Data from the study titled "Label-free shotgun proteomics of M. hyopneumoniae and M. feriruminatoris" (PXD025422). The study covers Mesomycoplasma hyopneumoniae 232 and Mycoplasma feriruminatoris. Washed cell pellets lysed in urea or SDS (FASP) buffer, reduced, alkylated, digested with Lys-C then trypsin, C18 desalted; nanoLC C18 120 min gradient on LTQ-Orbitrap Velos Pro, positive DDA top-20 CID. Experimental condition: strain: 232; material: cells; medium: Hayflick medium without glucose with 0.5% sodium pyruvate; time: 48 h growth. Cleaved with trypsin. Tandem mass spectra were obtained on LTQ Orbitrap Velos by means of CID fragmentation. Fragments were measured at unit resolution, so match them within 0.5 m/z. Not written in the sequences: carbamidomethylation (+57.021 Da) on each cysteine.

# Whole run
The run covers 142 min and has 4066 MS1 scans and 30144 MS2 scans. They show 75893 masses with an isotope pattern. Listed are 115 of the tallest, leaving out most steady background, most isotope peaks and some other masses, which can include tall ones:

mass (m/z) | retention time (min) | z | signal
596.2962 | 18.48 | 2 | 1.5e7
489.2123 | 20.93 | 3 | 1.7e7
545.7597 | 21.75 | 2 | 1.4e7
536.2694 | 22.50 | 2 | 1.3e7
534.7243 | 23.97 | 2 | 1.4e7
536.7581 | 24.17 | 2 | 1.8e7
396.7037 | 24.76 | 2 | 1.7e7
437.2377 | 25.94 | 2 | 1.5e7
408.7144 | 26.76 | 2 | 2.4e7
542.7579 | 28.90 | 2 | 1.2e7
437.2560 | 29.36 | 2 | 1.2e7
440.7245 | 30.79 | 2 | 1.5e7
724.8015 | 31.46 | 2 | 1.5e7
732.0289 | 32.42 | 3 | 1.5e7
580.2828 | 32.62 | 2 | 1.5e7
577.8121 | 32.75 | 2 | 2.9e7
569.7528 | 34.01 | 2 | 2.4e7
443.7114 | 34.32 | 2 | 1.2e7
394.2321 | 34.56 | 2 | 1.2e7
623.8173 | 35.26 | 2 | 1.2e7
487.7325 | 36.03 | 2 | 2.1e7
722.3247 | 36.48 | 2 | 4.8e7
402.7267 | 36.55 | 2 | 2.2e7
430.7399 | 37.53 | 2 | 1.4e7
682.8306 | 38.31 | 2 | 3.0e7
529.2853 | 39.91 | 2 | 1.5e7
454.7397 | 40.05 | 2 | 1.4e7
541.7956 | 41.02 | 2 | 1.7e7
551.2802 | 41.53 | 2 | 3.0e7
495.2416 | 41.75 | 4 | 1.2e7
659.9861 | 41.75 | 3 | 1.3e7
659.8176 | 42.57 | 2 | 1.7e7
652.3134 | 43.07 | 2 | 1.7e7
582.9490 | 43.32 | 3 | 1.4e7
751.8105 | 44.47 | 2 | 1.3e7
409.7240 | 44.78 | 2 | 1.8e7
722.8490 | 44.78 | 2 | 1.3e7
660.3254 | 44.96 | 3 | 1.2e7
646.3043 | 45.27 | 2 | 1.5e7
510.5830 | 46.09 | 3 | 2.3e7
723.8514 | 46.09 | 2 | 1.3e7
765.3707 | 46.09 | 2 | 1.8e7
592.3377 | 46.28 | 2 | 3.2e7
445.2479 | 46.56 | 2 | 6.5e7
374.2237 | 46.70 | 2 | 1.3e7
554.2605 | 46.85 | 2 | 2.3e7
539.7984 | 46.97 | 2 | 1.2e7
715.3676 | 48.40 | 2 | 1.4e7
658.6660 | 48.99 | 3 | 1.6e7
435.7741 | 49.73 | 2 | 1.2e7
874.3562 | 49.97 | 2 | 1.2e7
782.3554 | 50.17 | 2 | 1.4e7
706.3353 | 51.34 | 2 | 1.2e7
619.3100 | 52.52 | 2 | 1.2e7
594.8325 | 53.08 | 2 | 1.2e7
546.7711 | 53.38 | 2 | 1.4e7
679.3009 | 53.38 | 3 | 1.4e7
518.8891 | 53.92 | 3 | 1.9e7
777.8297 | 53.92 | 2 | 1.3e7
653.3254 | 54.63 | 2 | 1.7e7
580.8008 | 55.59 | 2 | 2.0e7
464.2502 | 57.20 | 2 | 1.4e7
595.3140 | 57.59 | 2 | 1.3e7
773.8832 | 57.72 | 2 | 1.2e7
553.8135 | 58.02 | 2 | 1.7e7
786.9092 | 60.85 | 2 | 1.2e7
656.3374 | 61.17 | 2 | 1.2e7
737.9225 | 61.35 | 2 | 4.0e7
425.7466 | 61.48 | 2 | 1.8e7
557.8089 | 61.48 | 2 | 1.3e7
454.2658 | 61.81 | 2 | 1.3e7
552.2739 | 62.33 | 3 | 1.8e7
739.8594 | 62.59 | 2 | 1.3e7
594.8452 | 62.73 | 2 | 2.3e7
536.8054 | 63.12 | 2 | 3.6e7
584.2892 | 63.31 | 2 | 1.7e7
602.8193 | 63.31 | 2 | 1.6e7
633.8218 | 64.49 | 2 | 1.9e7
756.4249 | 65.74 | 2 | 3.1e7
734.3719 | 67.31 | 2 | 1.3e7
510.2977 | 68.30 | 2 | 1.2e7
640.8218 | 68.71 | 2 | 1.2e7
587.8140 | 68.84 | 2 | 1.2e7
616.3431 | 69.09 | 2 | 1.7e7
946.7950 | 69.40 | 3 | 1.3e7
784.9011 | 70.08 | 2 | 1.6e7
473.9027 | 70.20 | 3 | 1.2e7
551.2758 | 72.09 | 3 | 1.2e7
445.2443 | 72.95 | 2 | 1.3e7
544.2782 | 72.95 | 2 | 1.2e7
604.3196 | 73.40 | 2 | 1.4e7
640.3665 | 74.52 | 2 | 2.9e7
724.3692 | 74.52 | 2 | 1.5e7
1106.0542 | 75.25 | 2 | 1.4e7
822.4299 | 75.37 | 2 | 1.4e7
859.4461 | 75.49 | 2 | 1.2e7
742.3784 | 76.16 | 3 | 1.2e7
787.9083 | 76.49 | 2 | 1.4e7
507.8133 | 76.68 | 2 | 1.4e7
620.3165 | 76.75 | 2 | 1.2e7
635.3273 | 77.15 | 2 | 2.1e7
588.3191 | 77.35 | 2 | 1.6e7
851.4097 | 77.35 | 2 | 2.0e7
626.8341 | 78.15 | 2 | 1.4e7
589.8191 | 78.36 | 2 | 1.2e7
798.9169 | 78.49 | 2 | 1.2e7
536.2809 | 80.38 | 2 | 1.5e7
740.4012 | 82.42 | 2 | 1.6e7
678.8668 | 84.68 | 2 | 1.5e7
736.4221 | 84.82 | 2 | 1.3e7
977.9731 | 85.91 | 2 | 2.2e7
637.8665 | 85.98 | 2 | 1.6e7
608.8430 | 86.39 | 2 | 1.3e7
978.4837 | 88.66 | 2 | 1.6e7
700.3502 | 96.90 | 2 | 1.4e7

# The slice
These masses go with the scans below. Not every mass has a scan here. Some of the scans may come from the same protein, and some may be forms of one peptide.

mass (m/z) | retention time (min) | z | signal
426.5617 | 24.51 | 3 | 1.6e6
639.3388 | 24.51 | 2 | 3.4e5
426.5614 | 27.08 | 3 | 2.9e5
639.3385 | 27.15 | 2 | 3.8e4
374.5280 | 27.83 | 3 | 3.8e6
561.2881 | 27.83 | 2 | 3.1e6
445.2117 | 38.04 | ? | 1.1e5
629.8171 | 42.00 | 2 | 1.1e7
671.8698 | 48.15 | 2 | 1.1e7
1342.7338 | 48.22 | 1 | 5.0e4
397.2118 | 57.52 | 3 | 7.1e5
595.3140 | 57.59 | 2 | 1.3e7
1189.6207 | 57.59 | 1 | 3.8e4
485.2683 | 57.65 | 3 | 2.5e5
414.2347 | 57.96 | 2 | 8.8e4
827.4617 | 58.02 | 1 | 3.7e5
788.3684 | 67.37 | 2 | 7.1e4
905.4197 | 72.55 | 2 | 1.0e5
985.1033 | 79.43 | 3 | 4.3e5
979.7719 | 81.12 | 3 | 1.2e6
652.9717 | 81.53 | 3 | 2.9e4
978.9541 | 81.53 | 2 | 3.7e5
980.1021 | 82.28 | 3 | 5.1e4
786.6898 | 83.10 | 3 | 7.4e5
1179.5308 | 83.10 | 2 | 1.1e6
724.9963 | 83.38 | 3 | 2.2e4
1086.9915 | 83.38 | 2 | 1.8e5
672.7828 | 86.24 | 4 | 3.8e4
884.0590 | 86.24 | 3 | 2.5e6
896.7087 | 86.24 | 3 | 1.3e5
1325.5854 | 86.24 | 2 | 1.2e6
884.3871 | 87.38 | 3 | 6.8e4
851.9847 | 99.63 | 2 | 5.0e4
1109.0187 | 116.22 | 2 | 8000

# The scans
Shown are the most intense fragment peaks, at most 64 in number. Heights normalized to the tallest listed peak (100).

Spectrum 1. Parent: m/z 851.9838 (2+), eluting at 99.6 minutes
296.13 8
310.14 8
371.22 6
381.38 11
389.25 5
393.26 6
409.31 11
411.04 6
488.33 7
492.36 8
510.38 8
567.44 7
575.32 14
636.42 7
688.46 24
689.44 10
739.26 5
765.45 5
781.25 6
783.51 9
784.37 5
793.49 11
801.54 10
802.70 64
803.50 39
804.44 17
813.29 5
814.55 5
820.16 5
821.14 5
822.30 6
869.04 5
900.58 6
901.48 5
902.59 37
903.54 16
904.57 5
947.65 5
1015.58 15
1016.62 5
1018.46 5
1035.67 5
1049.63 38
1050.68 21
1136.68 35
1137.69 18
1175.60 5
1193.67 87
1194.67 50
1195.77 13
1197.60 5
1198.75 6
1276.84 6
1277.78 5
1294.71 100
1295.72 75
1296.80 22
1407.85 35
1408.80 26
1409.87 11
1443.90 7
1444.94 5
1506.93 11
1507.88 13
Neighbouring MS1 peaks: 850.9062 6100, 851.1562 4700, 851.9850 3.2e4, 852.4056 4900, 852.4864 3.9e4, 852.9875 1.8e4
Putative peptide: VPVITGSFVDLSVELK
P(correct): 99%
Also possible: none close
Identified fragments: 389.25 is y3 +ELK; 488.33 is y4 +V; 575.32 is y5 +S; 688.46 is y6 +L; 803.50 is y7 +D; 902.59 is y8 +V; 1049.63 is y9 +F; 1136.68 is y10 +S; 1193.67 is y11 +G; 1294.71 is y12 +T; 1407.85 is y13 +I; 1506.93 is y14 +V; 802.70 is y15^2 +P; 296.13 is b3 +VPV; 409.31 is b4 +I; 510.38 is b5 +T; 567.44 is b6 +G; 801.54 is b8 +SF; 900.58 is b9 +V; 1015.58 is b10 +D; 1443.90 is b14; 371.22 is y3-H2O; 1175.60 is y11-H2O; 1276.84 is y12-H2O; 793.49 is y15-H2O^2; 492.36 is b5-H2O; 636.42 is b7-H2O; 783.51 is b8-H2O; 1197.60 is b12-H2O; 381.38 is a4; 689.44 is y6 13C; 784.37 is b8-H2O 13C; 804.44 is y7 13C; 903.54 is y8 13C; 1016.62 is b10 13C; 1050.68 is y9 13C; 1137.69 is y10 13C; 1194.67 is y11 13C; 1295.72 is y12 13C; 1408.80 is y13 13C; 1444.94 is b14 13C

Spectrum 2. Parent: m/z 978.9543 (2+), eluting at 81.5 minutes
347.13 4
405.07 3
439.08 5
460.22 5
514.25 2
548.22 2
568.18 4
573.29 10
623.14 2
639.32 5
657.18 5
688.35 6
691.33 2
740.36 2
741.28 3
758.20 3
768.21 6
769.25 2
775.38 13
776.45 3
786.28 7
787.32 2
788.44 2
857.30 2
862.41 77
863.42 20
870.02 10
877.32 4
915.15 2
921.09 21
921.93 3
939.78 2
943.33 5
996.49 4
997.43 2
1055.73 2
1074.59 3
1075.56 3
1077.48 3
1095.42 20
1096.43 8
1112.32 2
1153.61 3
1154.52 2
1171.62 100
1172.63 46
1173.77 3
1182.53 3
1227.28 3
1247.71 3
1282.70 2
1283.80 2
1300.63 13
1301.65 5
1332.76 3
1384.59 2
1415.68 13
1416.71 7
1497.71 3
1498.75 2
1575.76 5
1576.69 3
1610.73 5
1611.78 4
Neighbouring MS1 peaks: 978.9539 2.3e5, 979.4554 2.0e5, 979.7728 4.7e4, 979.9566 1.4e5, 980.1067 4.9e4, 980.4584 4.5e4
Putative peptide: FAYCDEPIVSSDIIGDR
P(correct): 99%
Also possible: none close
Identified fragments: 347.13 is y3 +GDR; 460.22 is y4 +I; 573.29 is y5 +I; 688.35 is y6 +D; 775.38 is y7 +S; 862.41 is y8 +S; 1074.59 is y10 +IV; 1171.62 is y11 +P; 1300.63 is y12 +E; 1415.68 is y13 +D; 1575.76 is y14 +C; 870.02 is y15^2 +Y; 657.18 is b5; 786.28 is b6 +E; 996.49 is b8 +PI; 1095.42 is b9 +V; 1182.53 is b10 +S; 1384.59 is b12 +SD; 1497.71 is b13 +I; 1610.73 is b14 +I; 1153.61 is y11-H2O; 1282.70 is y12-H2O; 639.32 is b5-H2O; 768.21 is b6-H2O; 1077.48 is b9-H2O; 514.25 is a4; 758.20 is a6; 776.45 is y7 13C; 787.32 is b6 13C; 863.42 is y8 13C; 997.43 is b8 13C; 1075.56 is y10 13C; 1096.43 is b9 13C; 1172.63 is y11 13C; 1301.65 is y12 13C; 1416.71 is y13 13C; 1498.75 is b13 13C; 1576.69 is y14 13C; 1611.78 is b14 13C

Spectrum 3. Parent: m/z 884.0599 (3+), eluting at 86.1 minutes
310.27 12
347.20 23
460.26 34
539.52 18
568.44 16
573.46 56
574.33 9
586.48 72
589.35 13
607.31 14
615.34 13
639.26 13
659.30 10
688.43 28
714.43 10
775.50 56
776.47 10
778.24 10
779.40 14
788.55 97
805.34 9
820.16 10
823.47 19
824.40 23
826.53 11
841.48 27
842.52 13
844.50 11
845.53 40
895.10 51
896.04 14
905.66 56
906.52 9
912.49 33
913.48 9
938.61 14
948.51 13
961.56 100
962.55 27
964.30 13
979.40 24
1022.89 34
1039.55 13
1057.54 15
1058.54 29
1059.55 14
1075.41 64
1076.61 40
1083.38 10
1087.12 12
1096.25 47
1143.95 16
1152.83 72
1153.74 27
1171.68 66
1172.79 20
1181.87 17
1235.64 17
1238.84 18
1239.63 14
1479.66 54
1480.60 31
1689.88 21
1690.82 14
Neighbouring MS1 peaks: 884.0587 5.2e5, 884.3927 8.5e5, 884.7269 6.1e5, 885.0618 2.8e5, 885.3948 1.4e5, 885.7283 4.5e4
Relative to scan 2, this peptide measures about 693.26 Da heavier. Recurring here: that scan's y3, y4, y5, y6, y7 and y11. Moved by the same mass: scan 2's b6 to 1479.66 (b12 here), b8 to 1689.88 (b14 here).
Putative peptide: EYANESFAYCDEPIVSSDIIGDR
P(correct): 99%
Also possible: none close
Identified fragments: 347.20 is y3 +GDR; 460.26 is y4 +I; 573.46 is y5 +I; 688.43 is y6 +D; 775.50 is y7 +S; 961.56 is y9 +VS; 1171.68 is y11 +PI; 586.48 is y11^2; 788.55 is y14^2 +CDE; 905.66 is y16^2 +AY; 979.40 is y17^2 +F; 1022.89 is y18^2 +S; 607.31 is b5; 841.48 is b7 +SF; 912.49 is b8 +A; 1075.41 is b9 +Y; 1235.64 is b10 +C; 1479.66 is b12 +DE; 1689.88 is b14 +PI; 845.53 is b14^2; 895.10 is b15^2 +V; 938.61 is b16^2 +S; 1039.55 is b18^2 +SD; 1096.25 is b19^2 +I; 1152.83 is b20^2 +I; 1238.84 is b22^2 +GD; 844.50 is y8-H2O; 589.35 is b5-H2O; 823.47 is b7-H2O; 824.40 is b7-NH3; 1058.54 is b9-NH3; 1057.54 is b9-H2O or y10-NH3; 1087.12 is y19^2 or b19-H2O^2; 1143.95 is y20^2 or b20-H2O^2; 574.33 is y5 13C; 776.47 is y7 13C; 842.52 is b7 13C; 913.48 is b8 13C; 962.55 is y9 13C; 1059.55 is b9-NH3 13C; 1172.79 is y11 13C; 1480.60 is b12 13C; 1690.82 is b14 13C

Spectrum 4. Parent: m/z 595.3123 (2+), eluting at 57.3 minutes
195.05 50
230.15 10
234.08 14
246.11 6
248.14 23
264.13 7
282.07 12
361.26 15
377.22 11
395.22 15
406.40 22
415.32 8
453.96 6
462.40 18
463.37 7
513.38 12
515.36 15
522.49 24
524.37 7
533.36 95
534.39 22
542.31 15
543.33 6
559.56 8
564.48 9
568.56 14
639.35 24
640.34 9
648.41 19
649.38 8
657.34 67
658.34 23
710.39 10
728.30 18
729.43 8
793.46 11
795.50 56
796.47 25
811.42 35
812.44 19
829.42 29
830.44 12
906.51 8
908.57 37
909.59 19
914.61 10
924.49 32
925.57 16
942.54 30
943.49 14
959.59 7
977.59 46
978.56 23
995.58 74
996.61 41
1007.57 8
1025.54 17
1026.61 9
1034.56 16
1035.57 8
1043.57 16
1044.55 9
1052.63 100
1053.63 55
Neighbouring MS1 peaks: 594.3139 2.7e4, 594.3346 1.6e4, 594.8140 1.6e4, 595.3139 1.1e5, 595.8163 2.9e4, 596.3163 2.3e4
Putative peptide: HGSIFDATLTK
P(correct): 99%
Also possible: none close
Identified fragments: 248.14 is y2 +TK; 361.26 is y3 +L; 462.40 is y4 +T; 533.36 is y5 +A; 648.41 is y6 +D; 795.50 is y7 +F; 908.57 is y8 +I; 995.58 is y9 +S; 1052.63 is y10 +G; 195.05 is b2 +HG; 282.07 is b3 +S; 395.22 is b4 +I; 542.31 is b5 +F; 657.34 is b6 +D; 728.30 is b7 +A; 829.42 is b8 +T; 415.32 is b8^2; 942.54 is b9 +L; 1043.57 is b10 +T; 522.49 is b10^2; 230.15 is y2-H2O; 515.36 is y5-H2O; 1034.56 is y10-H2O; 264.13 is b3-H2O; 377.22 is b4-H2O; 524.37 is b5-H2O; 639.35 is b6-H2O; 710.39 is b7-H2O; 811.42 is b8-H2O; 924.49 is b9-H2O; 1025.54 is b10-H2O; 463.37 is y4 13C; 534.39 is y5 13C; 543.33 is b5 13C; 640.34 is b6-H2O 13C; 649.38 is y6 13C; 658.34 is b6 13C; 729.43 is b7 13C; 796.47 is y7 13C; 812.44 is b8-H2O 13C; 830.44 is b8 13C; 909.59 is y8 13C; 925.57 is b9-H2O 13C; 943.49 is b9 13C; 996.61 is y9 13C; 1026.61 is b10-H2O 13C; 1044.55 is b10 13C; 1053.63 is y10 13C

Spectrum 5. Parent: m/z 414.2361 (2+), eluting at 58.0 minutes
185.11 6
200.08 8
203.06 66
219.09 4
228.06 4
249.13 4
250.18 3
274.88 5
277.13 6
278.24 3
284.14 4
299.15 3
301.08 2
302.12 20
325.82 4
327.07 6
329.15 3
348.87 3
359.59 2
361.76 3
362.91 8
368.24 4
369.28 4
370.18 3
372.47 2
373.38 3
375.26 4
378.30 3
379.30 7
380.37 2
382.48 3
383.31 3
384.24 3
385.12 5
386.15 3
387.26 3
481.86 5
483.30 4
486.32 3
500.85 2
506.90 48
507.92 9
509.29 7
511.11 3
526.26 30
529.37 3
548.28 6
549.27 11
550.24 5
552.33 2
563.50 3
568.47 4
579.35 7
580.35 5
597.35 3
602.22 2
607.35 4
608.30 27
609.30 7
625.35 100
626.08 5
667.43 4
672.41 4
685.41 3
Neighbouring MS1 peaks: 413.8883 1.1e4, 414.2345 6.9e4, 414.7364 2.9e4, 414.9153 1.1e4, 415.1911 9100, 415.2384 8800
Putative peptide: AAGVNLVPS
P(correct): 99%
Also possible: none close
Identified fragments: 203.06 is y2 +PS; 302.12 is y3 +V; 685.41 is y7; 200.08 is b3 +AAG; 299.15 is b4 +V; 526.26 is b6 +NL; 625.35 is b7 +V; 284.14 is y3-H2O; 509.29 is b6-NH3; 607.35 is b7-H2O; 608.30 is b7-NH3; 609.30 is b7-NH3 13C

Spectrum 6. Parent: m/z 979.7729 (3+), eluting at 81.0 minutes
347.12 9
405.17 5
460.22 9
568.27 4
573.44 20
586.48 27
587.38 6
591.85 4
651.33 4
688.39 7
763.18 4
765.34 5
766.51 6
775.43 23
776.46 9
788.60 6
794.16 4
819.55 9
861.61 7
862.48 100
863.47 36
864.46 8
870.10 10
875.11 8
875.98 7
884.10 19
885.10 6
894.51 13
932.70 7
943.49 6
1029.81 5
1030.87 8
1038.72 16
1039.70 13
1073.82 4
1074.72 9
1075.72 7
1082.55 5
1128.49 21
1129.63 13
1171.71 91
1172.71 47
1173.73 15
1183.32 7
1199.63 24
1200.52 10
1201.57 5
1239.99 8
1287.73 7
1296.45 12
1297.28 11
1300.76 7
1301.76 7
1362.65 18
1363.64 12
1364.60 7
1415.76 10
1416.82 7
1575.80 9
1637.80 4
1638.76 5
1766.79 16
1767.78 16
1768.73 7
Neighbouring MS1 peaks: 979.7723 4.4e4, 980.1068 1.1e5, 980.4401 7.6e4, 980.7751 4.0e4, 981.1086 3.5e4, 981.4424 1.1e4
Against scan 3, the neutral mass is about 287.14 Da heavier. Recurring here: scan 3's y3, y4, y5, y6, y7, y11, y11^2 and y14^2. Shifted by that mass: scan 3's b5 to 894.51 (b7 here), b7 to 1128.49 (b9 here), b8 to 1199.63 (b10 here), b9 to 1362.65 (b11 here), b12 to 1766.79 (b14 here).
Putative peptide: MREYANESFAYCDEPIVSSDIIGDR
P(correct): 99%
Also possible: none close
Identified fragments: 347.12 is y3 +GDR; 460.22 is y4 +I; 573.44 is y5 +I; 688.39 is y6 +D; 775.43 is y7 +S; 862.48 is y8 +S; 1074.72 is y10 +IV; 1171.71 is y11 +P; 586.48 is y11^2; 1300.76 is y12 +E; 1415.76 is y13 +D; 1575.80 is y14 +C; 788.60 is y14^2; 870.10 is y15^2 +Y; 651.33 is b5; 765.34 is b6 +N; 894.51 is b7 +E; 1128.49 is b9 +SF; 1199.63 is b10 +A; 1362.65 is b11 +Y; 1637.80 is b13 +CD; 819.55 is b13^2; 1766.79 is b14 +E; 884.10 is b14^2; 932.70 is b15^2 +P; 1038.72 is b17^2 +IV; 1183.32 is b20^2 +SSD; 1296.45 is b22^2 +II; 943.49 is y9-H2O; 875.11 is b14-H2O^2; 776.46 is y7 13C; 863.47 is y8 13C; 1075.72 is y10 13C; 1129.63 is b9 13C; 1172.71 is y11 13C; 1200.52 is b10 13C; 1301.76 is y12 13C; 1363.64 is b11 13C; 1416.82 is y13 13C; 1638.76 is b13 13C; 1767.78 is b14 13C

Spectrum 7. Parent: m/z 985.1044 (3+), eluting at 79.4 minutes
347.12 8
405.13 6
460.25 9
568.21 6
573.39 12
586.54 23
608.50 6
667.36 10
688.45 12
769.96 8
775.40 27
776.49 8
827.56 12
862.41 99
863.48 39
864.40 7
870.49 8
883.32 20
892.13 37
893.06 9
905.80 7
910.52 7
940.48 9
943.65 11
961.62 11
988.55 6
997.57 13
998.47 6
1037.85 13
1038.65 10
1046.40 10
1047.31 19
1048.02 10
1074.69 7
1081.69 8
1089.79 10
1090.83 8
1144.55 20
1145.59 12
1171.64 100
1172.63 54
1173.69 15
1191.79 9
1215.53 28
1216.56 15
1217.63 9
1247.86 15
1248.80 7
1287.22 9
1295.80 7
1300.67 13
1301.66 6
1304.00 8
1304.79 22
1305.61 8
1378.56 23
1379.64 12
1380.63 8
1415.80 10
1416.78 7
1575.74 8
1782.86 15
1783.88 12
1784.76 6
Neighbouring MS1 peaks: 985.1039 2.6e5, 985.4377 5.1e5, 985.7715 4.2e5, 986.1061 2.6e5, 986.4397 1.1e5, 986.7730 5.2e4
Against scan 6, the neutral mass is about 15.99 Da heavier. The peaks in common include scan 6's y7, y8, y10, y11, y11^2, y12, y13 and y14. Moved by the same mass, divided by the ion's charge: that scan's b5 to 667.36, b7 to 910.52, b10 to 1215.53, b11 to 1378.56, b13^2 to 827.56.
Putative peptide: M(ox)REYANESFAYCDEPIVSSDIIGDR
P(correct): 99%
Also possible: none close
Identified fragments: 347.12 is y3 +GDR; 460.25 is y4 +I; 573.39 is y5 +I; 688.45 is y6 +D; 775.40 is y7 +S; 862.41 is y8 +S; 961.62 is y9 +V; 1074.69 is y10 +I; 1171.64 is y11 +P; 586.54 is y11^2; 1300.67 is y12 +E; 1415.80 is y13 +D; 1575.74 is y14 +C; 905.80 is y16^2 +AY; 667.36 is b5; 910.52 is b7 +NE; 1215.53 is b10 +SFA; 608.50 is b10^2; 1378.56 is b11 +Y; 769.96 is b12^2 +C; 827.56 is b13^2 +D; 892.13 is b14^2 +E; 940.48 is b15^2 +P; 1046.40 is b17^2 +IV; 1089.79 is b18^2 +S; 1247.86 is b21^2 +SDI; 1304.00 is b22^2 +I; 405.13 is a3; 568.21 is a4; 883.32 is b14-NH3^2 or b14-H2O^2; 776.49 is y7 13C; 863.48 is y8 13C; 1172.63 is y11 13C; 1216.56 is b10 13C; 1301.66 is y12 13C; 1379.64 is b11 13C; 1416.78 is y13 13C

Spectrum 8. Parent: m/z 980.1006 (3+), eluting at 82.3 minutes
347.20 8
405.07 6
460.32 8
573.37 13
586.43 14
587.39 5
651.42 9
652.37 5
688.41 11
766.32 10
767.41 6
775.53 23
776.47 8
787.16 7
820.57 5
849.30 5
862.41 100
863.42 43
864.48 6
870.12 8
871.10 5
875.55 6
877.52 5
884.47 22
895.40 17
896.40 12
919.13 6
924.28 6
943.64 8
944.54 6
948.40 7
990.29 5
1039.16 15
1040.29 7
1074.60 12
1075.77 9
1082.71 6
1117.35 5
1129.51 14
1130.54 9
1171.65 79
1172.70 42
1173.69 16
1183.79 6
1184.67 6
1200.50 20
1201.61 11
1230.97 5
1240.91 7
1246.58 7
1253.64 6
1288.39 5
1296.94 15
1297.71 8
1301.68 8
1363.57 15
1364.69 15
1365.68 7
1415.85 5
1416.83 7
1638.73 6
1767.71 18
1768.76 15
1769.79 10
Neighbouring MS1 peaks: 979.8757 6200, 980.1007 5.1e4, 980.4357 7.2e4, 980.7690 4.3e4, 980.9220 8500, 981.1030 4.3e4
Against scan 6, this peptide measures about 0.98 Da heavier. Shared peaks include scan 6's y6, y7, y8, y10, y11, y11^2, y13 and y15^2.
Putative peptide: MREYAN(deam)ESFAYCDEPIVSSDIIGDR
P(correct): 90%
Also possible: none close
Identified fragments: 347.20 is y3 +GDR; 460.32 is y4 +I; 573.37 is y5 +I; 688.41 is y6 +D; 775.53 is y7 +S; 862.41 is y8 +S; 1074.60 is y10 +IV; 1171.65 is y11 +P; 586.43 is y11^2; 1415.85 is y13 +DE; 870.12 is y15^2 +YC; 766.32 is b6; 895.40 is b7 +E; 1129.51 is b9 +SF; 1200.50 is b10 +A; 1363.57 is b11 +Y; 1638.73 is b13 +CD; 1767.71 is b14 +E; 884.47 is b14^2; 1039.16 is b17^2 +PIV; 1082.71 is b18^2 +S; 1183.79 is b20^2 +SD; 1296.94 is b22^2 +II; 875.55 is b14-H2O^2; 767.41 is b6 13C; 776.47 is y7 13C; 863.42 is y8 13C; 896.40 is b7 13C; 1075.77 is y10 13C; 1130.54 is b9 13C; 1172.70 is y11 13C; 1201.61 is b10 13C; 1364.69 is b11 13C; 1768.76 is b14 13C

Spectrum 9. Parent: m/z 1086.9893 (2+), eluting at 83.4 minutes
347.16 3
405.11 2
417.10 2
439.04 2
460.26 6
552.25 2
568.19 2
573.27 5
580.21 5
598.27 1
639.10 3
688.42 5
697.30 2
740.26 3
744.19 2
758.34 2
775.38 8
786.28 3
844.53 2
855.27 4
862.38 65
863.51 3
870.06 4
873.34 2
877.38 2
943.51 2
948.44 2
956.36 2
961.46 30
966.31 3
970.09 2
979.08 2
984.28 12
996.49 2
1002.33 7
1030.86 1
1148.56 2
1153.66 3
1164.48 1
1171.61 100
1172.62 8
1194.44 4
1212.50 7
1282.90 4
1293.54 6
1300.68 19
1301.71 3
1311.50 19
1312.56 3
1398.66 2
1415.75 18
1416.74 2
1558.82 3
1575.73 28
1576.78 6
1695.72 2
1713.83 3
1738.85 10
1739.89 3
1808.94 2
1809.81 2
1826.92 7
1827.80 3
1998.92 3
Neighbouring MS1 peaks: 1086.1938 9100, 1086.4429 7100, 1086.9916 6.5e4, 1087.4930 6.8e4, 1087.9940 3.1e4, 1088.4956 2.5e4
Relative to scan 2, the neutral mass is about 216.07 Da heavier. Shared peaks include that scan's y6, y7, y8, y11, y12, y13, y14 and y15^2. Shifted by that mass: scan 2's b5 to 873.34 (b7 here), b6 to 1002.33 (b8 here), b8 to 1212.50 (b10 here), b9 to 1311.50 (b11 here), b13 to 1713.83 (b15 here).
Putative peptide: ESFAYCDEPIVSSDIIGDR
P(correct): 99%
Also possible: none close
Identified fragments: 347.16 is y3 +GDR; 460.26 is y4 +I; 573.27 is y5 +I; 688.42 is y6 +D; 775.38 is y7 +S; 862.38 is y8 +S; 961.46 is y9 +V; 1171.61 is y11 +PI; 1300.68 is y12 +E; 1415.75 is y13 +D; 1575.73 is y14 +C; 1738.85 is y15 +Y; 870.06 is y15^2; 979.08 is y17^2 +FA; 598.27 is b5; 873.34 is b7 +CD; 1002.33 is b8 +E; 1212.50 is b10 +PI; 1311.50 is b11 +V; 1713.83 is b15; 1826.92 is b16 +I; 1998.92 is b18 +GD; 844.53 is y8-H2O; 943.51 is y9-H2O; 1153.66 is y11-H2O; 1558.82 is y14-NH3; 417.10 is b4-H2O; 580.21 is b5-H2O; 740.26 is b6-H2O; 855.27 is b7-H2O; 984.28 is b8-H2O; 1194.44 is b10-H2O; 1293.54 is b11-H2O; 1695.72 is b15-H2O; 1808.94 is b16-H2O; 863.51 is y8 13C; 1172.62 is y11 13C; 1301.71 is y12 13C; 1312.56 is b11 13C; 1416.74 is y13 13C; 1576.78 is y14 13C; 1739.89 is y15 13C; 1827.80 is b16 13C

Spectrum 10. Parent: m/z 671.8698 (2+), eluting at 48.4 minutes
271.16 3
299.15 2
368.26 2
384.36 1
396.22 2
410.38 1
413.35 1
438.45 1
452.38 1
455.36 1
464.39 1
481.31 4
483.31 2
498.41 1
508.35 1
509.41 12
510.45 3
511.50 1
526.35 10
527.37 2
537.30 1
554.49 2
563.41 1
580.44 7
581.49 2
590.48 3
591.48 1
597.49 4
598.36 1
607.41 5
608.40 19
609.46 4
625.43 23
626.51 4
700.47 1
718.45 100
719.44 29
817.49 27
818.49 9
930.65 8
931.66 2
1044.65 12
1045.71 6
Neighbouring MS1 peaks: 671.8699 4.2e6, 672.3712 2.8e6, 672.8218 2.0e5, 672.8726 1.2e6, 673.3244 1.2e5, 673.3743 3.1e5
Relative to scan 5, the neutral mass is about 515.27 Da heavier. Shared peaks include scan 5's b4, b6 and b7. Moved by the same mass: that scan's y2 to 718.45 (y8 here), y3 to 817.49 (y9 here).
Putative peptide: AAGVNLVPSSTGAAK
P(correct): 90%
Also possible: none close
Identified fragments: 718.45 is y8; 817.49 is y9 +V; 930.65 is y10 +L; 1044.65 is y11 +N; 299.15 is b4; 526.35 is b6 +NL; 625.43 is b7 +V; 396.22 is b5-NH3; 509.41 is b6-NH3; 607.41 is b7-H2O; 608.40 is b7-NH3; 597.49 is a7; 510.45 is b6-NH3 13C; 527.37 is b6 13C; 609.46 is b7-NH3 13C; 626.51 is b7 13C; 719.44 is y8 13C; 818.49 is y9 13C; 931.66 is y10 13C; 1045.71 is y11 13C

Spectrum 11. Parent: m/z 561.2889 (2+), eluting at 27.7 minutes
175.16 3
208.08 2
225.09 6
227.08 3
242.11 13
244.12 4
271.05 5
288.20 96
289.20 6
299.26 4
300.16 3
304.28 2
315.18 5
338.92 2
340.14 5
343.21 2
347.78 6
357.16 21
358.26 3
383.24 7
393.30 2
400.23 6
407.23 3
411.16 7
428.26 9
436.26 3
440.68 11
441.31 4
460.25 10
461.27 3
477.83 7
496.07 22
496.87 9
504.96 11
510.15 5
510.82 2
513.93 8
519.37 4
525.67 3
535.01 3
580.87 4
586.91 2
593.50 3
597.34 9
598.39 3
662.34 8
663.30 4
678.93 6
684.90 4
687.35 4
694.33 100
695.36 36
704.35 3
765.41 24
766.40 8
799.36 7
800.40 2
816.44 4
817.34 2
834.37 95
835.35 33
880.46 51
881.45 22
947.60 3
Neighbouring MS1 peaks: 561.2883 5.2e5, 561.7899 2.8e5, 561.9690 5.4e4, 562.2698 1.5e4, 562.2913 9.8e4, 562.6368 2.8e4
Putative peptide: LQDAPHGDLR
P(correct): 99%
Also possible: none close
Identified fragments: 175.16 is y1 +R; 288.20 is y2 +L; 460.25 is y4 +GD; 597.34 is y5 +H; 694.33 is y6 +P; 765.41 is y7 +A; 383.24 is y7^2; 880.46 is y8 +D; 440.68 is y8^2; 504.96 is y9^2 +Q; 242.11 is b2 +LQ; 357.16 is b3 +D; 428.26 is b4 +A; 662.34 is b6 +PH; 834.37 is b8 +GD; 947.60 is b9 +L; 225.09 is b2-NH3; 340.14 is b3-NH3; 411.16 is b4-NH3; 816.44 is b8-H2O; 400.23 is a4; 358.26 is b3 13C; 461.27 is y4 13C; 598.39 is y5 13C; 663.30 is b6 13C; 695.36 is y6 13C; 766.40 is y7 13C; 835.35 is b8 13C; 881.45 is y8 13C

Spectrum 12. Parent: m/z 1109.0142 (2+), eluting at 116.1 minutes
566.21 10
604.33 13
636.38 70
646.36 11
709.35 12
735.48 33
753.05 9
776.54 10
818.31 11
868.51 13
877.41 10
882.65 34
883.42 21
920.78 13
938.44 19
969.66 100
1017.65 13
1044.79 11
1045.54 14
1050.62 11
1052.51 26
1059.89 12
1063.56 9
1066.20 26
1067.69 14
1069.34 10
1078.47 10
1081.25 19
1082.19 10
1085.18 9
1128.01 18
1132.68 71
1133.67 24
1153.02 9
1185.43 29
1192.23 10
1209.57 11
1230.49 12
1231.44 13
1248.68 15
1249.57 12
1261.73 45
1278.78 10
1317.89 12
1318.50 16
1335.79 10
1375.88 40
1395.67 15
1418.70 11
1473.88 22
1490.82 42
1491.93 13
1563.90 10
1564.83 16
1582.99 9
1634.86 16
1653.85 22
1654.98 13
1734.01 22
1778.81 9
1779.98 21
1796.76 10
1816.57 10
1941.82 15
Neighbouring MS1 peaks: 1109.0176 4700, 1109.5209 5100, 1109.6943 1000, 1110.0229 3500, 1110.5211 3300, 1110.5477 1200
Putative peptide: LYTWYDNEYSFVSQFVR
P(correct): 99%
Also possible: none close
Identified fragments: 636.38 is y5; 735.48 is y6 +V; 882.65 is y7 +F; 969.66 is y8 +S; 1132.68 is y9 +Y; 1261.73 is y10 +E; 1375.88 is y11 +N; 1490.82 is y12 +D; 1653.85 is y13 +Y; 920.78 is y14^2 +W; 1052.51 is y16^2 +YT; 1248.68 is b9; 1335.79 is b10 +S; 1796.76 is b14; 709.35 is b5-H2O; 938.44 is b7-H2O; 1564.83 is b12-NH3; 1778.81 is b14-H2O; 1133.67 is y9 13C; 1249.57 is b9 13C; 1491.93 is y12 13C; 1654.98 is y13 13C

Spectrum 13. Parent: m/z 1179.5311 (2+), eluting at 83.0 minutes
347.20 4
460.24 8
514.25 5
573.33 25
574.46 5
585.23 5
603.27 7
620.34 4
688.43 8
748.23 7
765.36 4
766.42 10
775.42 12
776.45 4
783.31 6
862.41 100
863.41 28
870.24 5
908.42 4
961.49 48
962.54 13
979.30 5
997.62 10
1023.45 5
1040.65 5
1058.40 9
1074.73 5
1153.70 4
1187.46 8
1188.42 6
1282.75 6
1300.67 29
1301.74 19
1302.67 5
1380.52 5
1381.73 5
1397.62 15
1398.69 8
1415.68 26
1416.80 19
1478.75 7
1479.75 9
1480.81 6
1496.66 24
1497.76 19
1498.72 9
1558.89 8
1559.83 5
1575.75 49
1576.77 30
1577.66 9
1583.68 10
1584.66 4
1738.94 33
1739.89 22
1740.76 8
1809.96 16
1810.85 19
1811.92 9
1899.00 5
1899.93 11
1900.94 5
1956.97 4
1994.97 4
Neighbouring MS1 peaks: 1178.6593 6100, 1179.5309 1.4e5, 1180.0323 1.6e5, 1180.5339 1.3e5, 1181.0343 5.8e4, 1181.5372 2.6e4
Compared with scan 9, this peptide measures about 185.08 Da heavier. The peaks in common include scan 9's y6, y7, y8, y9, y12, y13, y14 and y15. Shifted by that mass: scan 9's b5 to 783.31 (b7 here), b7 to 1058.40 (b9 here), b8 to 1187.46 (b10 here), b10 to 1397.62 (b12 here), b11 to 1496.66 (b13 here).
Putative peptide: ANESFAYCDEPIVSSDIIGDR
P(correct): 99%
Also possible: none close
Identified fragments: 347.20 is y3 +GDR; 460.24 is y4 +I; 573.33 is y5 +I; 688.43 is y6 +D; 775.42 is y7 +S; 862.41 is y8 +S; 961.49 is y9 +V; 1074.73 is y10 +I; 1300.67 is y12 +EP; 1415.68 is y13 +D; 1575.75 is y14 +C; 1738.94 is y15 +Y; 1809.96 is y16 +A; 1956.97 is y17 +F; 620.34 is b6; 783.31 is b7 +Y; 1058.40 is b9 +CD; 1187.46 is b10 +E; 1397.62 is b12 +PI; 1496.66 is b13 +V; 1583.68 is b14 +S; 1899.00 is b17 +SDI; 1153.70 is y11-H2O; 1282.75 is y12-H2O; 603.27 is b6-NH3; 765.36 is b7-H2O; 766.42 is b7-NH3; 1380.52 is b12-NH3; 1478.75 is b13-H2O; 1479.75 is b13-NH3; 1994.97 is b18-NH3; 574.46 is y5 13C; 776.45 is y7 13C; 863.41 is y8 13C; 962.54 is y9 13C; 1188.42 is b10 13C; 1301.74 is y12 13C; 1416.80 is y13 13C; 1480.81 is b13-NH3 13C; 1497.76 is b13 13C; 1576.77 is y14 13C; 1584.66 is b14 13C; 1739.89 is y15 13C; 1810.85 is y16 13C

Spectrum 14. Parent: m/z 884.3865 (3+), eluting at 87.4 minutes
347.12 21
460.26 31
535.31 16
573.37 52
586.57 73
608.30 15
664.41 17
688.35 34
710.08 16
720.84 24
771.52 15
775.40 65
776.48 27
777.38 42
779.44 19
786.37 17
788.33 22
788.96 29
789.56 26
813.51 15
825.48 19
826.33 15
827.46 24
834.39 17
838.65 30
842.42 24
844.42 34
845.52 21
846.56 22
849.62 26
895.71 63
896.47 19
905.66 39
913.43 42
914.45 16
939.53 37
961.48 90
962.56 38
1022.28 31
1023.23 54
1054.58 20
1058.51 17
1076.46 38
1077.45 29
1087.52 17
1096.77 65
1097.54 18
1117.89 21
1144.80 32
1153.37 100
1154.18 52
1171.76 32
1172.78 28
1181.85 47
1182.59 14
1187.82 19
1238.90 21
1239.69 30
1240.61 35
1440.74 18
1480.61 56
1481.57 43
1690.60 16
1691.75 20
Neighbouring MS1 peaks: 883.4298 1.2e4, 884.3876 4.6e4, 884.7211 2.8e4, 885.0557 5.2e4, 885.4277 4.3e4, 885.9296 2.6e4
Against scan 3, this peptide measures about 0.98 Da heavier. Recurring here: scan 3's y5, y6, y7, y9, y11, y11^2, y14^2 and y16^2.
Putative peptide: EYAN(deam)ESFAYCDEPIVSSDIIGDR
P(correct): 85%
Also possible: none close
Identified fragments: 347.12 is y3 +GDR; 460.26 is y4 +I; 573.37 is y5 +I; 688.35 is y6 +D; 775.40 is y7 +S; 961.48 is y9 +VS; 1171.76 is y11 +PI; 586.57 is y11^2; 788.33 is y14^2 +CDE; 905.66 is y16^2 +AY; 1022.28 is y18^2 +SF; 1144.80 is y20^2 +N(deam)E; 608.30 is b5; 842.42 is b7 +SF; 913.43 is b8 +A; 1076.46 is b9 +Y; 1480.61 is b12 +CDE; 789.56 is b13^2 +P; 1690.60 is b14 +I; 895.71 is b15^2 +V; 1096.77 is b19^2; 1153.37 is b20^2 +I; 1181.85 is b21^2 +G; 1238.90 is b22^2 +D; 844.42 is y8-H2O; 779.44 is y14-H2O^2; 1058.51 is b9-H2O; 776.48 is y7 13C; 845.52 is y8-H2O 13C; 914.45 is b8 13C; 962.56 is y9 13C; 1077.45 is b9 13C; 1172.78 is y11 13C; 1481.57 is b12 13C; 1691.75 is b14 13C

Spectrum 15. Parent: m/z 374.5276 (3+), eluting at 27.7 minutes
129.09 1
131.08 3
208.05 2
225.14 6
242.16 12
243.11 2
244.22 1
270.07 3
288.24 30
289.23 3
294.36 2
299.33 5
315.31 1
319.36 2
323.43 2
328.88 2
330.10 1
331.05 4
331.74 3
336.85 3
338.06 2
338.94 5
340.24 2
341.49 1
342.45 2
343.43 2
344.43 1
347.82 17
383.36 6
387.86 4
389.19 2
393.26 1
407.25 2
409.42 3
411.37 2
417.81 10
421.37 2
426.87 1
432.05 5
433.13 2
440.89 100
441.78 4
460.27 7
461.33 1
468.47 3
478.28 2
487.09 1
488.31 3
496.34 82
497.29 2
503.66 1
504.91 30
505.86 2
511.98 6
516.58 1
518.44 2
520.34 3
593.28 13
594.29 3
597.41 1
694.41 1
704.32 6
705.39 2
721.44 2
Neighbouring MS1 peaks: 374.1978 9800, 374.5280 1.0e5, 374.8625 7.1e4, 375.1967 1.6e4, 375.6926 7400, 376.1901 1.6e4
The same neutral mass as scan 11, in a different charge state and at about the same time. Shared peaks include scan 11's b2, y2, y4, y7^2, y8^2 and y9^2.
Putative peptide: LQDAPHGDLR
P(correct): 99%
Also possible: none close
Identified fragments: 288.24 is y2 +LR; 460.27 is y4 +GD; 299.33 is y5^2 +H; 347.82 is y6^2 +P; 383.36 is y7^2 +A; 440.89 is y8^2 +D; 504.91 is y9^2 +Q; 242.16 is b2 +LQ; 331.74 is b6^2; 417.81 is b8^2 +GD; 225.14 is b2-NH3; 340.24 is b3-NH3; 461.33 is y4 13C

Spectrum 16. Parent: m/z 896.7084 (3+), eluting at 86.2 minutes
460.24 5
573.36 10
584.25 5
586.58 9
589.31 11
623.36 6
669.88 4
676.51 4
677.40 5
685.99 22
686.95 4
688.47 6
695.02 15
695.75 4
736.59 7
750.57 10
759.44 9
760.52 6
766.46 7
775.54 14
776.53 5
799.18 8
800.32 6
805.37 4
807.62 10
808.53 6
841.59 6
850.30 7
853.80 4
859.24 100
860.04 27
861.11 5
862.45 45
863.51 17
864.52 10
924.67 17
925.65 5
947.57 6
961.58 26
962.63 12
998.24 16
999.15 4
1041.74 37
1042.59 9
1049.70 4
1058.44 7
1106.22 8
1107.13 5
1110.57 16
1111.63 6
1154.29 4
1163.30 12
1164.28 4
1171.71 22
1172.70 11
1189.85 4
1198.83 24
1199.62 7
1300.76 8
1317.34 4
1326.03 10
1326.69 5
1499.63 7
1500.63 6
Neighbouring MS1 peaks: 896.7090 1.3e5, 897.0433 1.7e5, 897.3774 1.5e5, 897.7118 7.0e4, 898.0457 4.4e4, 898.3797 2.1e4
Compared with scan 3, this peptide measures about 37.95 Da heavier. Shared peaks include scan 3's y5, y6, y7, y9, y11 and y11^2. Shifted by that mass, divided by the ion's charge: that scan's y14^2 to 807.62, y16^2 to 924.67, y17^2 to 998.24, y18^2 to 1041.74.
Putative peptide: EYANESFAYCDEPIVSSDIIGDR, carrying a calcium ion in place of two protons (+37.947 Da) at an undetermined site
P(correct): 90%
Also possible: none close
Identified fragments: 573.36 is y5; 688.47 is y6 +D; 775.54 is y7 +S; 862.45 is y8 +S; 961.58 is y9 +V; 1171.71 is y11 +PI; 586.58 is y11^2; 1300.76 is y12 +E; 807.62 is y14^2 +CD(ca); 924.67 is y16^2 +AY; 998.24 is y17^2 +F; 1041.74 is y18^2 +S; 1163.30 is y20^2 +NE; 1198.83 is y21^2 +A; 695.02 is b11^2; 759.44 is b12^2 +E; 589.31 is b5-H2O; 677.40 is b6-NH3; 685.99 is b11-H2O^2; 1499.63 is b12-H2O; 750.57 is b12-H2O^2; 776.53 is y7 13C; 863.51 is y8 13C; 962.63 is y9 13C; 1172.70 is y11 13C; 1500.63 is b12-H2O 13C

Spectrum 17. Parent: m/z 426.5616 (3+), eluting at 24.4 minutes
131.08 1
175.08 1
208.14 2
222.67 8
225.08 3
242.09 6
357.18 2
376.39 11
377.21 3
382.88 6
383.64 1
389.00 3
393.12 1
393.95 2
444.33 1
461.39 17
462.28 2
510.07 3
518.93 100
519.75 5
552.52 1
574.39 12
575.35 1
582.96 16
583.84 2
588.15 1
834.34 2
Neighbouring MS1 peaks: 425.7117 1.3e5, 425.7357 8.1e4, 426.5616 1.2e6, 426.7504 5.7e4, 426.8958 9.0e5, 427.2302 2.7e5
Against scan 11, this peptide measures about 156.10 Da heavier. The peaks in common include that scan's b2, b3 and b8. Shifted by that mass, divided by the ion's charge: that scan's y7^2 to 461.39 (y8^2 here), y8^2 to 518.93 (y9^2 here), y9^2 to 582.96 (y10^2 here).
Putative peptide: LQDAPHGDLRR
P(correct): 99%
Also possible: none close
Identified fragments: 222.67 is y3^2 +LRR; 461.39 is y8^2; 518.93 is y9^2 +D; 582.96 is y10^2 +Q; 389.00 is y10^3; 242.09 is b2 +LQ; 357.18 is b3 +D; 834.34 is b8; 225.08 is b2-NH3

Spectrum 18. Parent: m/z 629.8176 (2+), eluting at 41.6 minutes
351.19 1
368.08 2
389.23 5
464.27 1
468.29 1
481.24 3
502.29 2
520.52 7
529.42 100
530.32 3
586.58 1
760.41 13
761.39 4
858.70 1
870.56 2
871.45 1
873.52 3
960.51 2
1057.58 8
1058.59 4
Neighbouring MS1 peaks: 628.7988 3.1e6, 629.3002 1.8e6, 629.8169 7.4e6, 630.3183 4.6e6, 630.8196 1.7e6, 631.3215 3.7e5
Putative peptide: SNPSIEEINQK
P(correct): 99%
Also possible: none close
Identified fragments: 389.23 is y3 +NQK; 502.29 is y4 +I; 760.41 is y6 +EE; 873.52 is y7 +I; 960.51 is y8 +S; 1057.58 is y9 +P; 529.42 is y9^2; 870.56 is b8; 520.52 is y9-H2O^2; 481.24 is b5-H2O; 761.39 is y6 13C; 871.45 is b8 13C; 1058.59 is y9 13C

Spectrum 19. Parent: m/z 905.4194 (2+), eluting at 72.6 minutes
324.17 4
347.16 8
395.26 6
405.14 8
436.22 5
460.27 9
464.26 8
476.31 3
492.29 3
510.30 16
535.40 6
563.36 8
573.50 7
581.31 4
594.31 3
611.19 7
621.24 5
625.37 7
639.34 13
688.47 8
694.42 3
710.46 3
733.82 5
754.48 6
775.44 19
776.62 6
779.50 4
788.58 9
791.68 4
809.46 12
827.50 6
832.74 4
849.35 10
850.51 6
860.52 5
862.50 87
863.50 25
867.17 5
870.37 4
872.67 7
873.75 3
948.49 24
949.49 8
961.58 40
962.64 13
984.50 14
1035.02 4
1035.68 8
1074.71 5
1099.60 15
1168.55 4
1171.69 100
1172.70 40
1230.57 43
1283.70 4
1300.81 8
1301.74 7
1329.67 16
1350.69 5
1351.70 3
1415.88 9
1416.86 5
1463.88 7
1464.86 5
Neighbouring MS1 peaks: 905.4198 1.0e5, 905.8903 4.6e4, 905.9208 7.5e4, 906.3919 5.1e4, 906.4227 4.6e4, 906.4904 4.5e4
Against scan 2, the neutral mass is about 147.07 Da lighter. Recurring here: scan 2's y5, y6, y7, y8, y10, y11, y12 and y13. Moved by the same mass: that scan's b5 to 510.30 (b4 here), b6 to 639.34 (b5 here), b8 to 849.35 (b7 here), b9 to 948.49 (b8 here), b10 to 1035.68 (b9 here).
Putative peptide: AYCDEPIVSSDIIGDR
P(correct): 99%
Also possible: none close
Identified fragments: 347.16 is y3 +GDR; 460.27 is y4 +I; 573.50 is y5 +I; 688.47 is y6 +D; 775.44 is y7 +S; 862.50 is y8 +S; 961.58 is y9 +V; 1074.71 is y10 +I; 1171.69 is y11 +P; 1300.81 is y12 +E; 1415.88 is y13 +D; 788.58 is y14^2 +C; 395.26 is b3 +AYC; 510.30 is b4 +D; 639.34 is b5 +E; 849.35 is b7 +PI; 948.49 is b8 +V; 1035.68 is b9 +S; 1350.69 is b12 +SDI; 1463.88 is b13 +I; 1283.70 is y12-NH3; 492.29 is b4-H2O; 621.24 is b5-H2O; 611.19 is a5; 776.62 is y7 13C; 850.51 is b7 13C; 863.50 is y8 13C; 949.49 is b8 13C; 962.64 is y9 13C; 1172.70 is y11 13C; 1301.74 is y12 13C; 1351.70 is b12 13C; 1416.86 is y13 13C; 1464.86 is b13 13C

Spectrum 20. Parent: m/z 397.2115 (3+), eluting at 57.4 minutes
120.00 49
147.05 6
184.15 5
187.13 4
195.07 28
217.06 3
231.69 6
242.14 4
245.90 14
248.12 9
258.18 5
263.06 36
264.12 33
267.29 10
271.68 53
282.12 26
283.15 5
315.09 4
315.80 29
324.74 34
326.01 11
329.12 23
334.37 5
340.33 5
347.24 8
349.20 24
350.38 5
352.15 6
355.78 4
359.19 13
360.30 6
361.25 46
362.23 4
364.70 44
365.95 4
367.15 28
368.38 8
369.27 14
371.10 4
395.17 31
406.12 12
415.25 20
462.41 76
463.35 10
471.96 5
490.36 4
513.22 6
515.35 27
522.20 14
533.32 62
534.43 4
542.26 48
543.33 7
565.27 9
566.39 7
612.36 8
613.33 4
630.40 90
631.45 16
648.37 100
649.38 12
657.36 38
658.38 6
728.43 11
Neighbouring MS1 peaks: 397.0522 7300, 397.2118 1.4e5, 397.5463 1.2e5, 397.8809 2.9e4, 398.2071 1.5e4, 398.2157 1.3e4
Same neutral mass as scan 4, at another charge and at about the same time. Recurring here: that scan's b7, b8^2, b10^2, y2, y3, y4, y5 and y6.
Putative peptide: HGSIFDATLTK
P(correct): 99%
Also possible: none close
Identified fragments: 147.05 is y1 +K; 248.12 is y2 +T; 361.25 is y3 +L; 462.41 is y4 +T; 231.69 is y4^2; 533.32 is y5 +A; 267.29 is y5^2; 648.37 is y6 +D; 324.74 is y6^2; 195.07 is b2 +HG; 282.12 is b3 +S; 395.17 is b4 +I; 542.26 is b5 +F; 271.68 is b5^2; 657.36 is b6 +D; 329.12 is b6^2; 728.43 is b7 +A; 364.70 is b7^2; 415.25 is b8^2 +T; 471.96 is b9^2 +L; 522.20 is b10^2 +T; 515.35 is y5-H2O; 315.80 is y6-H2O^2; 120.00 is immonium F; 362.23 is y3 13C; 463.35 is y4 13C; 534.43 is y5 13C; 543.33 is b5 13C; 649.38 is y6 13C; 658.38 is b6 13C

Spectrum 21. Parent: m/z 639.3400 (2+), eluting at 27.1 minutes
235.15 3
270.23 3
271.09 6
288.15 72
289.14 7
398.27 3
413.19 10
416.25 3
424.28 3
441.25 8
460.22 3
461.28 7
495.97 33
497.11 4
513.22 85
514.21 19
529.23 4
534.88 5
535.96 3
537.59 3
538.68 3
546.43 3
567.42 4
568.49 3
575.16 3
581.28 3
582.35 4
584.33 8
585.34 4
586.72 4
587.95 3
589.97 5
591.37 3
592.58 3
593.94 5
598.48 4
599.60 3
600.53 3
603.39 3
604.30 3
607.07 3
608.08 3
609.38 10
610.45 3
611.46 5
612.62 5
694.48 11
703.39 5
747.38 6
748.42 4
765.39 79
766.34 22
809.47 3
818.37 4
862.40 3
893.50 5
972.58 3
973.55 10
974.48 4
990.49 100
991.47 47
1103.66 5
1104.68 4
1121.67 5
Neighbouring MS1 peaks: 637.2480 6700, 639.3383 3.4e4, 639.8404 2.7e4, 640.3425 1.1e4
Against scan 11, the neutral mass is about 156.10 Da heavier. Recurring here: that scan's y2, y4, y6 and y7. Shifted by that mass: that scan's b2 to 398.27 (b3 here), b3 to 513.22 (b4 here), b4 to 584.33 (b5 here), b6 to 818.37 (b7 here), b8 to 990.49 (b9 here).
Putative peptide: RLQDAPHGDLR
P(correct): 99%
Also possible: none close
Identified fragments: 288.15 is y2 +LR; 460.22 is y4 +GD; 694.48 is y6 +PH; 765.39 is y7 +A; 1121.67 is y10 +LQD; 398.27 is b3 +RLQ; 513.22 is b4 +D; 584.33 is b5 +A; 818.37 is b7 +PH; 990.49 is b9 +GD; 271.09 is y2-NH3; 747.38 is y7-H2O; 862.40 is y8-H2O; 567.42 is b5-NH3; 972.58 is b9-H2O; 973.55 is b9-NH3; 495.97 is b9^2 or y9-H2O^2; 514.21 is b4 13C; 585.34 is b5 13C; 766.34 is y7 13C; 974.48 is b9-NH3 13C; 991.47 is b9 13C

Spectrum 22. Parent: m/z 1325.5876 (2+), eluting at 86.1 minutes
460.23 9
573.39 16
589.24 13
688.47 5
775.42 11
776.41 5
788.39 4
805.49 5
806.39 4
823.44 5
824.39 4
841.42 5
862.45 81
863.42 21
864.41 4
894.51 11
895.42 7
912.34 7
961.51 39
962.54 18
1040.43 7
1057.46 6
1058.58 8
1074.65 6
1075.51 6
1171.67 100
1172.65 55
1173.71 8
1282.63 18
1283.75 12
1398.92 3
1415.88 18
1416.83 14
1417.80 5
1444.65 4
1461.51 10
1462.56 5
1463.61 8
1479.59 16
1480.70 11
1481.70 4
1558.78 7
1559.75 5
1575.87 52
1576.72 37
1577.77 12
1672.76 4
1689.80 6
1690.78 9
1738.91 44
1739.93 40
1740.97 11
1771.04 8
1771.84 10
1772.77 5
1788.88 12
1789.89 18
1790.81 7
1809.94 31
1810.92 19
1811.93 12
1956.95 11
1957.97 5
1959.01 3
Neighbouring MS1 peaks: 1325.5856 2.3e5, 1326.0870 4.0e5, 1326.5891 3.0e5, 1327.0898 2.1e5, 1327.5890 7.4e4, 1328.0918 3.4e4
The same neutral mass as scan 3, at another charge and at about the same time. Recurring here: scan 3's b12, b14, y5, y6, y7, y9, y11 and y14^2.
Putative peptide: EYANESFAYCDEPIVSSDIIGDR
P(correct): 99%
Also possible: none close
Identified fragments: 573.39 is y5; 688.47 is y6 +D; 775.42 is y7 +S; 862.45 is y8 +S; 961.51 is y9 +V; 1074.65 is y10 +I; 1171.67 is y11 +P; 1415.88 is y13 +DE; 1575.87 is y14 +C; 788.39 is y14^2; 1738.91 is y15 +Y; 1809.94 is y16 +A; 1956.95 is y17 +F; 841.42 is b7; 912.34 is b8 +A; 1075.51 is b9 +Y; 1479.59 is b12 +CDE; 1689.80 is b14 +PI; 1788.88 is b15 +V; 589.24 is b5-H2O; 823.44 is b7-H2O; 894.51 is b8-H2O; 1057.46 is b9-H2O; 1058.58 is b9-NH3; 1461.51 is b12-H2O; 1672.76 is b14-NH3; 1771.84 is b15-NH3; 460.23 is b4-H2O or y4; 776.41 is y7 13C; 863.42 is y8 13C; 962.54 is y9 13C; 1172.65 is y11 13C; 1416.83 is y13 13C; 1480.70 is b12 13C; 1739.93 is y15 13C; 1772.77 is b15-NH3 13C; 1810.92 is y16 13C; 1957.97 is y17 13C

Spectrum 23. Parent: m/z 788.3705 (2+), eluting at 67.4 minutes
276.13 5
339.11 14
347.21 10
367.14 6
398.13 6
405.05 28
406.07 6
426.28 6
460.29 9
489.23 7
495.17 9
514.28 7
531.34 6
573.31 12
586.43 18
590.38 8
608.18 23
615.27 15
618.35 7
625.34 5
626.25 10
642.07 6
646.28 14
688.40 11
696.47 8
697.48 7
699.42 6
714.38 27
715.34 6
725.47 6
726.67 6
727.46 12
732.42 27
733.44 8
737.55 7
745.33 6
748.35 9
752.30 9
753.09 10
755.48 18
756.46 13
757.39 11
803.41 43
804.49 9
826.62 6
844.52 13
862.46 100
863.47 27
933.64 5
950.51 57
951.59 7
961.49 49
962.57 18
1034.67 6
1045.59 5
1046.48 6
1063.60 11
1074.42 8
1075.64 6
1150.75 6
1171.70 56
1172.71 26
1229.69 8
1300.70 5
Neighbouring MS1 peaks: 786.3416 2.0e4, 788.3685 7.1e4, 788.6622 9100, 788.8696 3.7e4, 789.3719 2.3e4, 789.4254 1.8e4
Compared with scan 19, the neutral mass is about 234.10 Da lighter. The peaks in common include scan 19's y3, y4, y5, y6, y8, y9, y11 and y12. Shifted by that mass: that scan's b4 to 276.13 (b2 here), b5 to 405.05 (b3 here), b7 to 615.27 (b5 here), b8 to 714.38 (b6 here), b13 to 1229.69 (b11 here).
Putative peptide: CDEPIVSSDIIGDR
P(correct): 99%
Also possible: none close
Identified fragments: 347.21 is y3 +GDR; 460.29 is y4 +I; 573.31 is y5 +I; 688.40 is y6 +D; 862.46 is y8 +SS; 961.49 is y9 +V; 1171.70 is y11 +PI; 586.43 is y11^2; 1300.70 is y12 +E; 276.13 is b2 +CD; 405.05 is b3 +E; 615.27 is b5 +PI; 714.38 is b6 +V; 1229.69 is b11; 844.52 is y8-H2O; 699.42 is y13-H2O^2; 696.47 is b6-H2O; 406.07 is b3 13C; 715.34 is b6 13C; 863.47 is y8 13C; 962.57 is y9 13C; 1172.71 is y11 13C

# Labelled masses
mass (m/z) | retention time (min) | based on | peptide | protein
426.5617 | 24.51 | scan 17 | LQDAPHGDLRR | gap
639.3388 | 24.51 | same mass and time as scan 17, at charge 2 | LQDAPHGDLRR | gap
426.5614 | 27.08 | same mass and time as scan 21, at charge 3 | RLQDAPHGDLR | gap
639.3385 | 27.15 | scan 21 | RLQDAPHGDLR | gap
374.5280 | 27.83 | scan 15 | LQDAPHGDLR | gap
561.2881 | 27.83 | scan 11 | LQDAPHGDLR | gap
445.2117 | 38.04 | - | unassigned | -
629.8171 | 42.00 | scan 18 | SNPSIEEINQK | gap
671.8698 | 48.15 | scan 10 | AAGVNLVPSSTGAAK | gap
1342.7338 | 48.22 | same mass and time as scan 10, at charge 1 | AAGVNLVPSSTGAAK | gap
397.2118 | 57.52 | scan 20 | HGSIFDATLTK | gap
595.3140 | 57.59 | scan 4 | HGSIFDATLTK | gap
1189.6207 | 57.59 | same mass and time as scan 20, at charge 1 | HGSIFDATLTK | gap
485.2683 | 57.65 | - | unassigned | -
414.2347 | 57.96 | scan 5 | AAGVNLVPS | gap
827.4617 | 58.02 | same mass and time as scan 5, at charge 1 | AAGVNLVPS | gap
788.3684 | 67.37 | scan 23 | CDEPIVSSDIIGDR | gap
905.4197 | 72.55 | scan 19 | AYCDEPIVSSDIIGDR | gap
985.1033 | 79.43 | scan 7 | M(ox)REYANESFAYCDEPIVSSDIIGDR | gap
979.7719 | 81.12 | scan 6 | MREYANESFAYCDEPIVSSDIIGDR | gap
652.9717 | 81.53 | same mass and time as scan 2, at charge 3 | FAYCDEPIVSSDIIGDR | gap
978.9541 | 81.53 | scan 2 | FAYCDEPIVSSDIIGDR | gap
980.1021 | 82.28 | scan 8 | MREYAN(deam)ESFAYCDEPIVSSDIIGDR | gap
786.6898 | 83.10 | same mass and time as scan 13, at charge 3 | ANESFAYCDEPIVSSDIIGDR | gap
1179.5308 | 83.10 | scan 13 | ANESFAYCDEPIVSSDIIGDR | gap
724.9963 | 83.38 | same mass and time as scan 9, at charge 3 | ESFAYCDEPIVSSDIIGDR | gap
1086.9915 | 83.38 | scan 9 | ESFAYCDEPIVSSDIIGDR | gap
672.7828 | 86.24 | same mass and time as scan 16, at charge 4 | EYANESFAYCDEPIVSSDIIGDR, carrying a calcium ion in place of two protons (+37.947 Da) at an undetermined site | gap
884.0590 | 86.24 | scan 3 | EYANESFAYCDEPIVSSDIIGDR | gap
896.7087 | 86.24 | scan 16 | EYANESFAYCDEPIVSSDIIGDR with a calcium ion in place of two protons (+37.947 Da); the site is not settled | gap
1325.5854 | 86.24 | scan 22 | EYANESFAYCDEPIVSSDIIGDR | gap
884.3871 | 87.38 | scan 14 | EYAN(deam)ESFAYCDEPIVSSDIIGDR | gap
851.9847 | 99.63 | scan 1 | VPVITGSFVDLSVELK | gap
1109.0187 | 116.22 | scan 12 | LYTWYDNEYSFVSQFVR | gap

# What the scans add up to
- Scans 1, 2, 3, 4, 5, 6, 7, 8, 9, 10, 11, 12, 13, 14, 15, 16, 17, 18, 19, 20, 21, 22 and 23: 16 peptides of Glyceraldehyde-3-phosphate dehydrogenase (gap, Q602B4, Mesomycoplasma hyopneumoniae). These scans cover residues 190-201, 204-218, 238-300 and 312-328 of its 336 residues.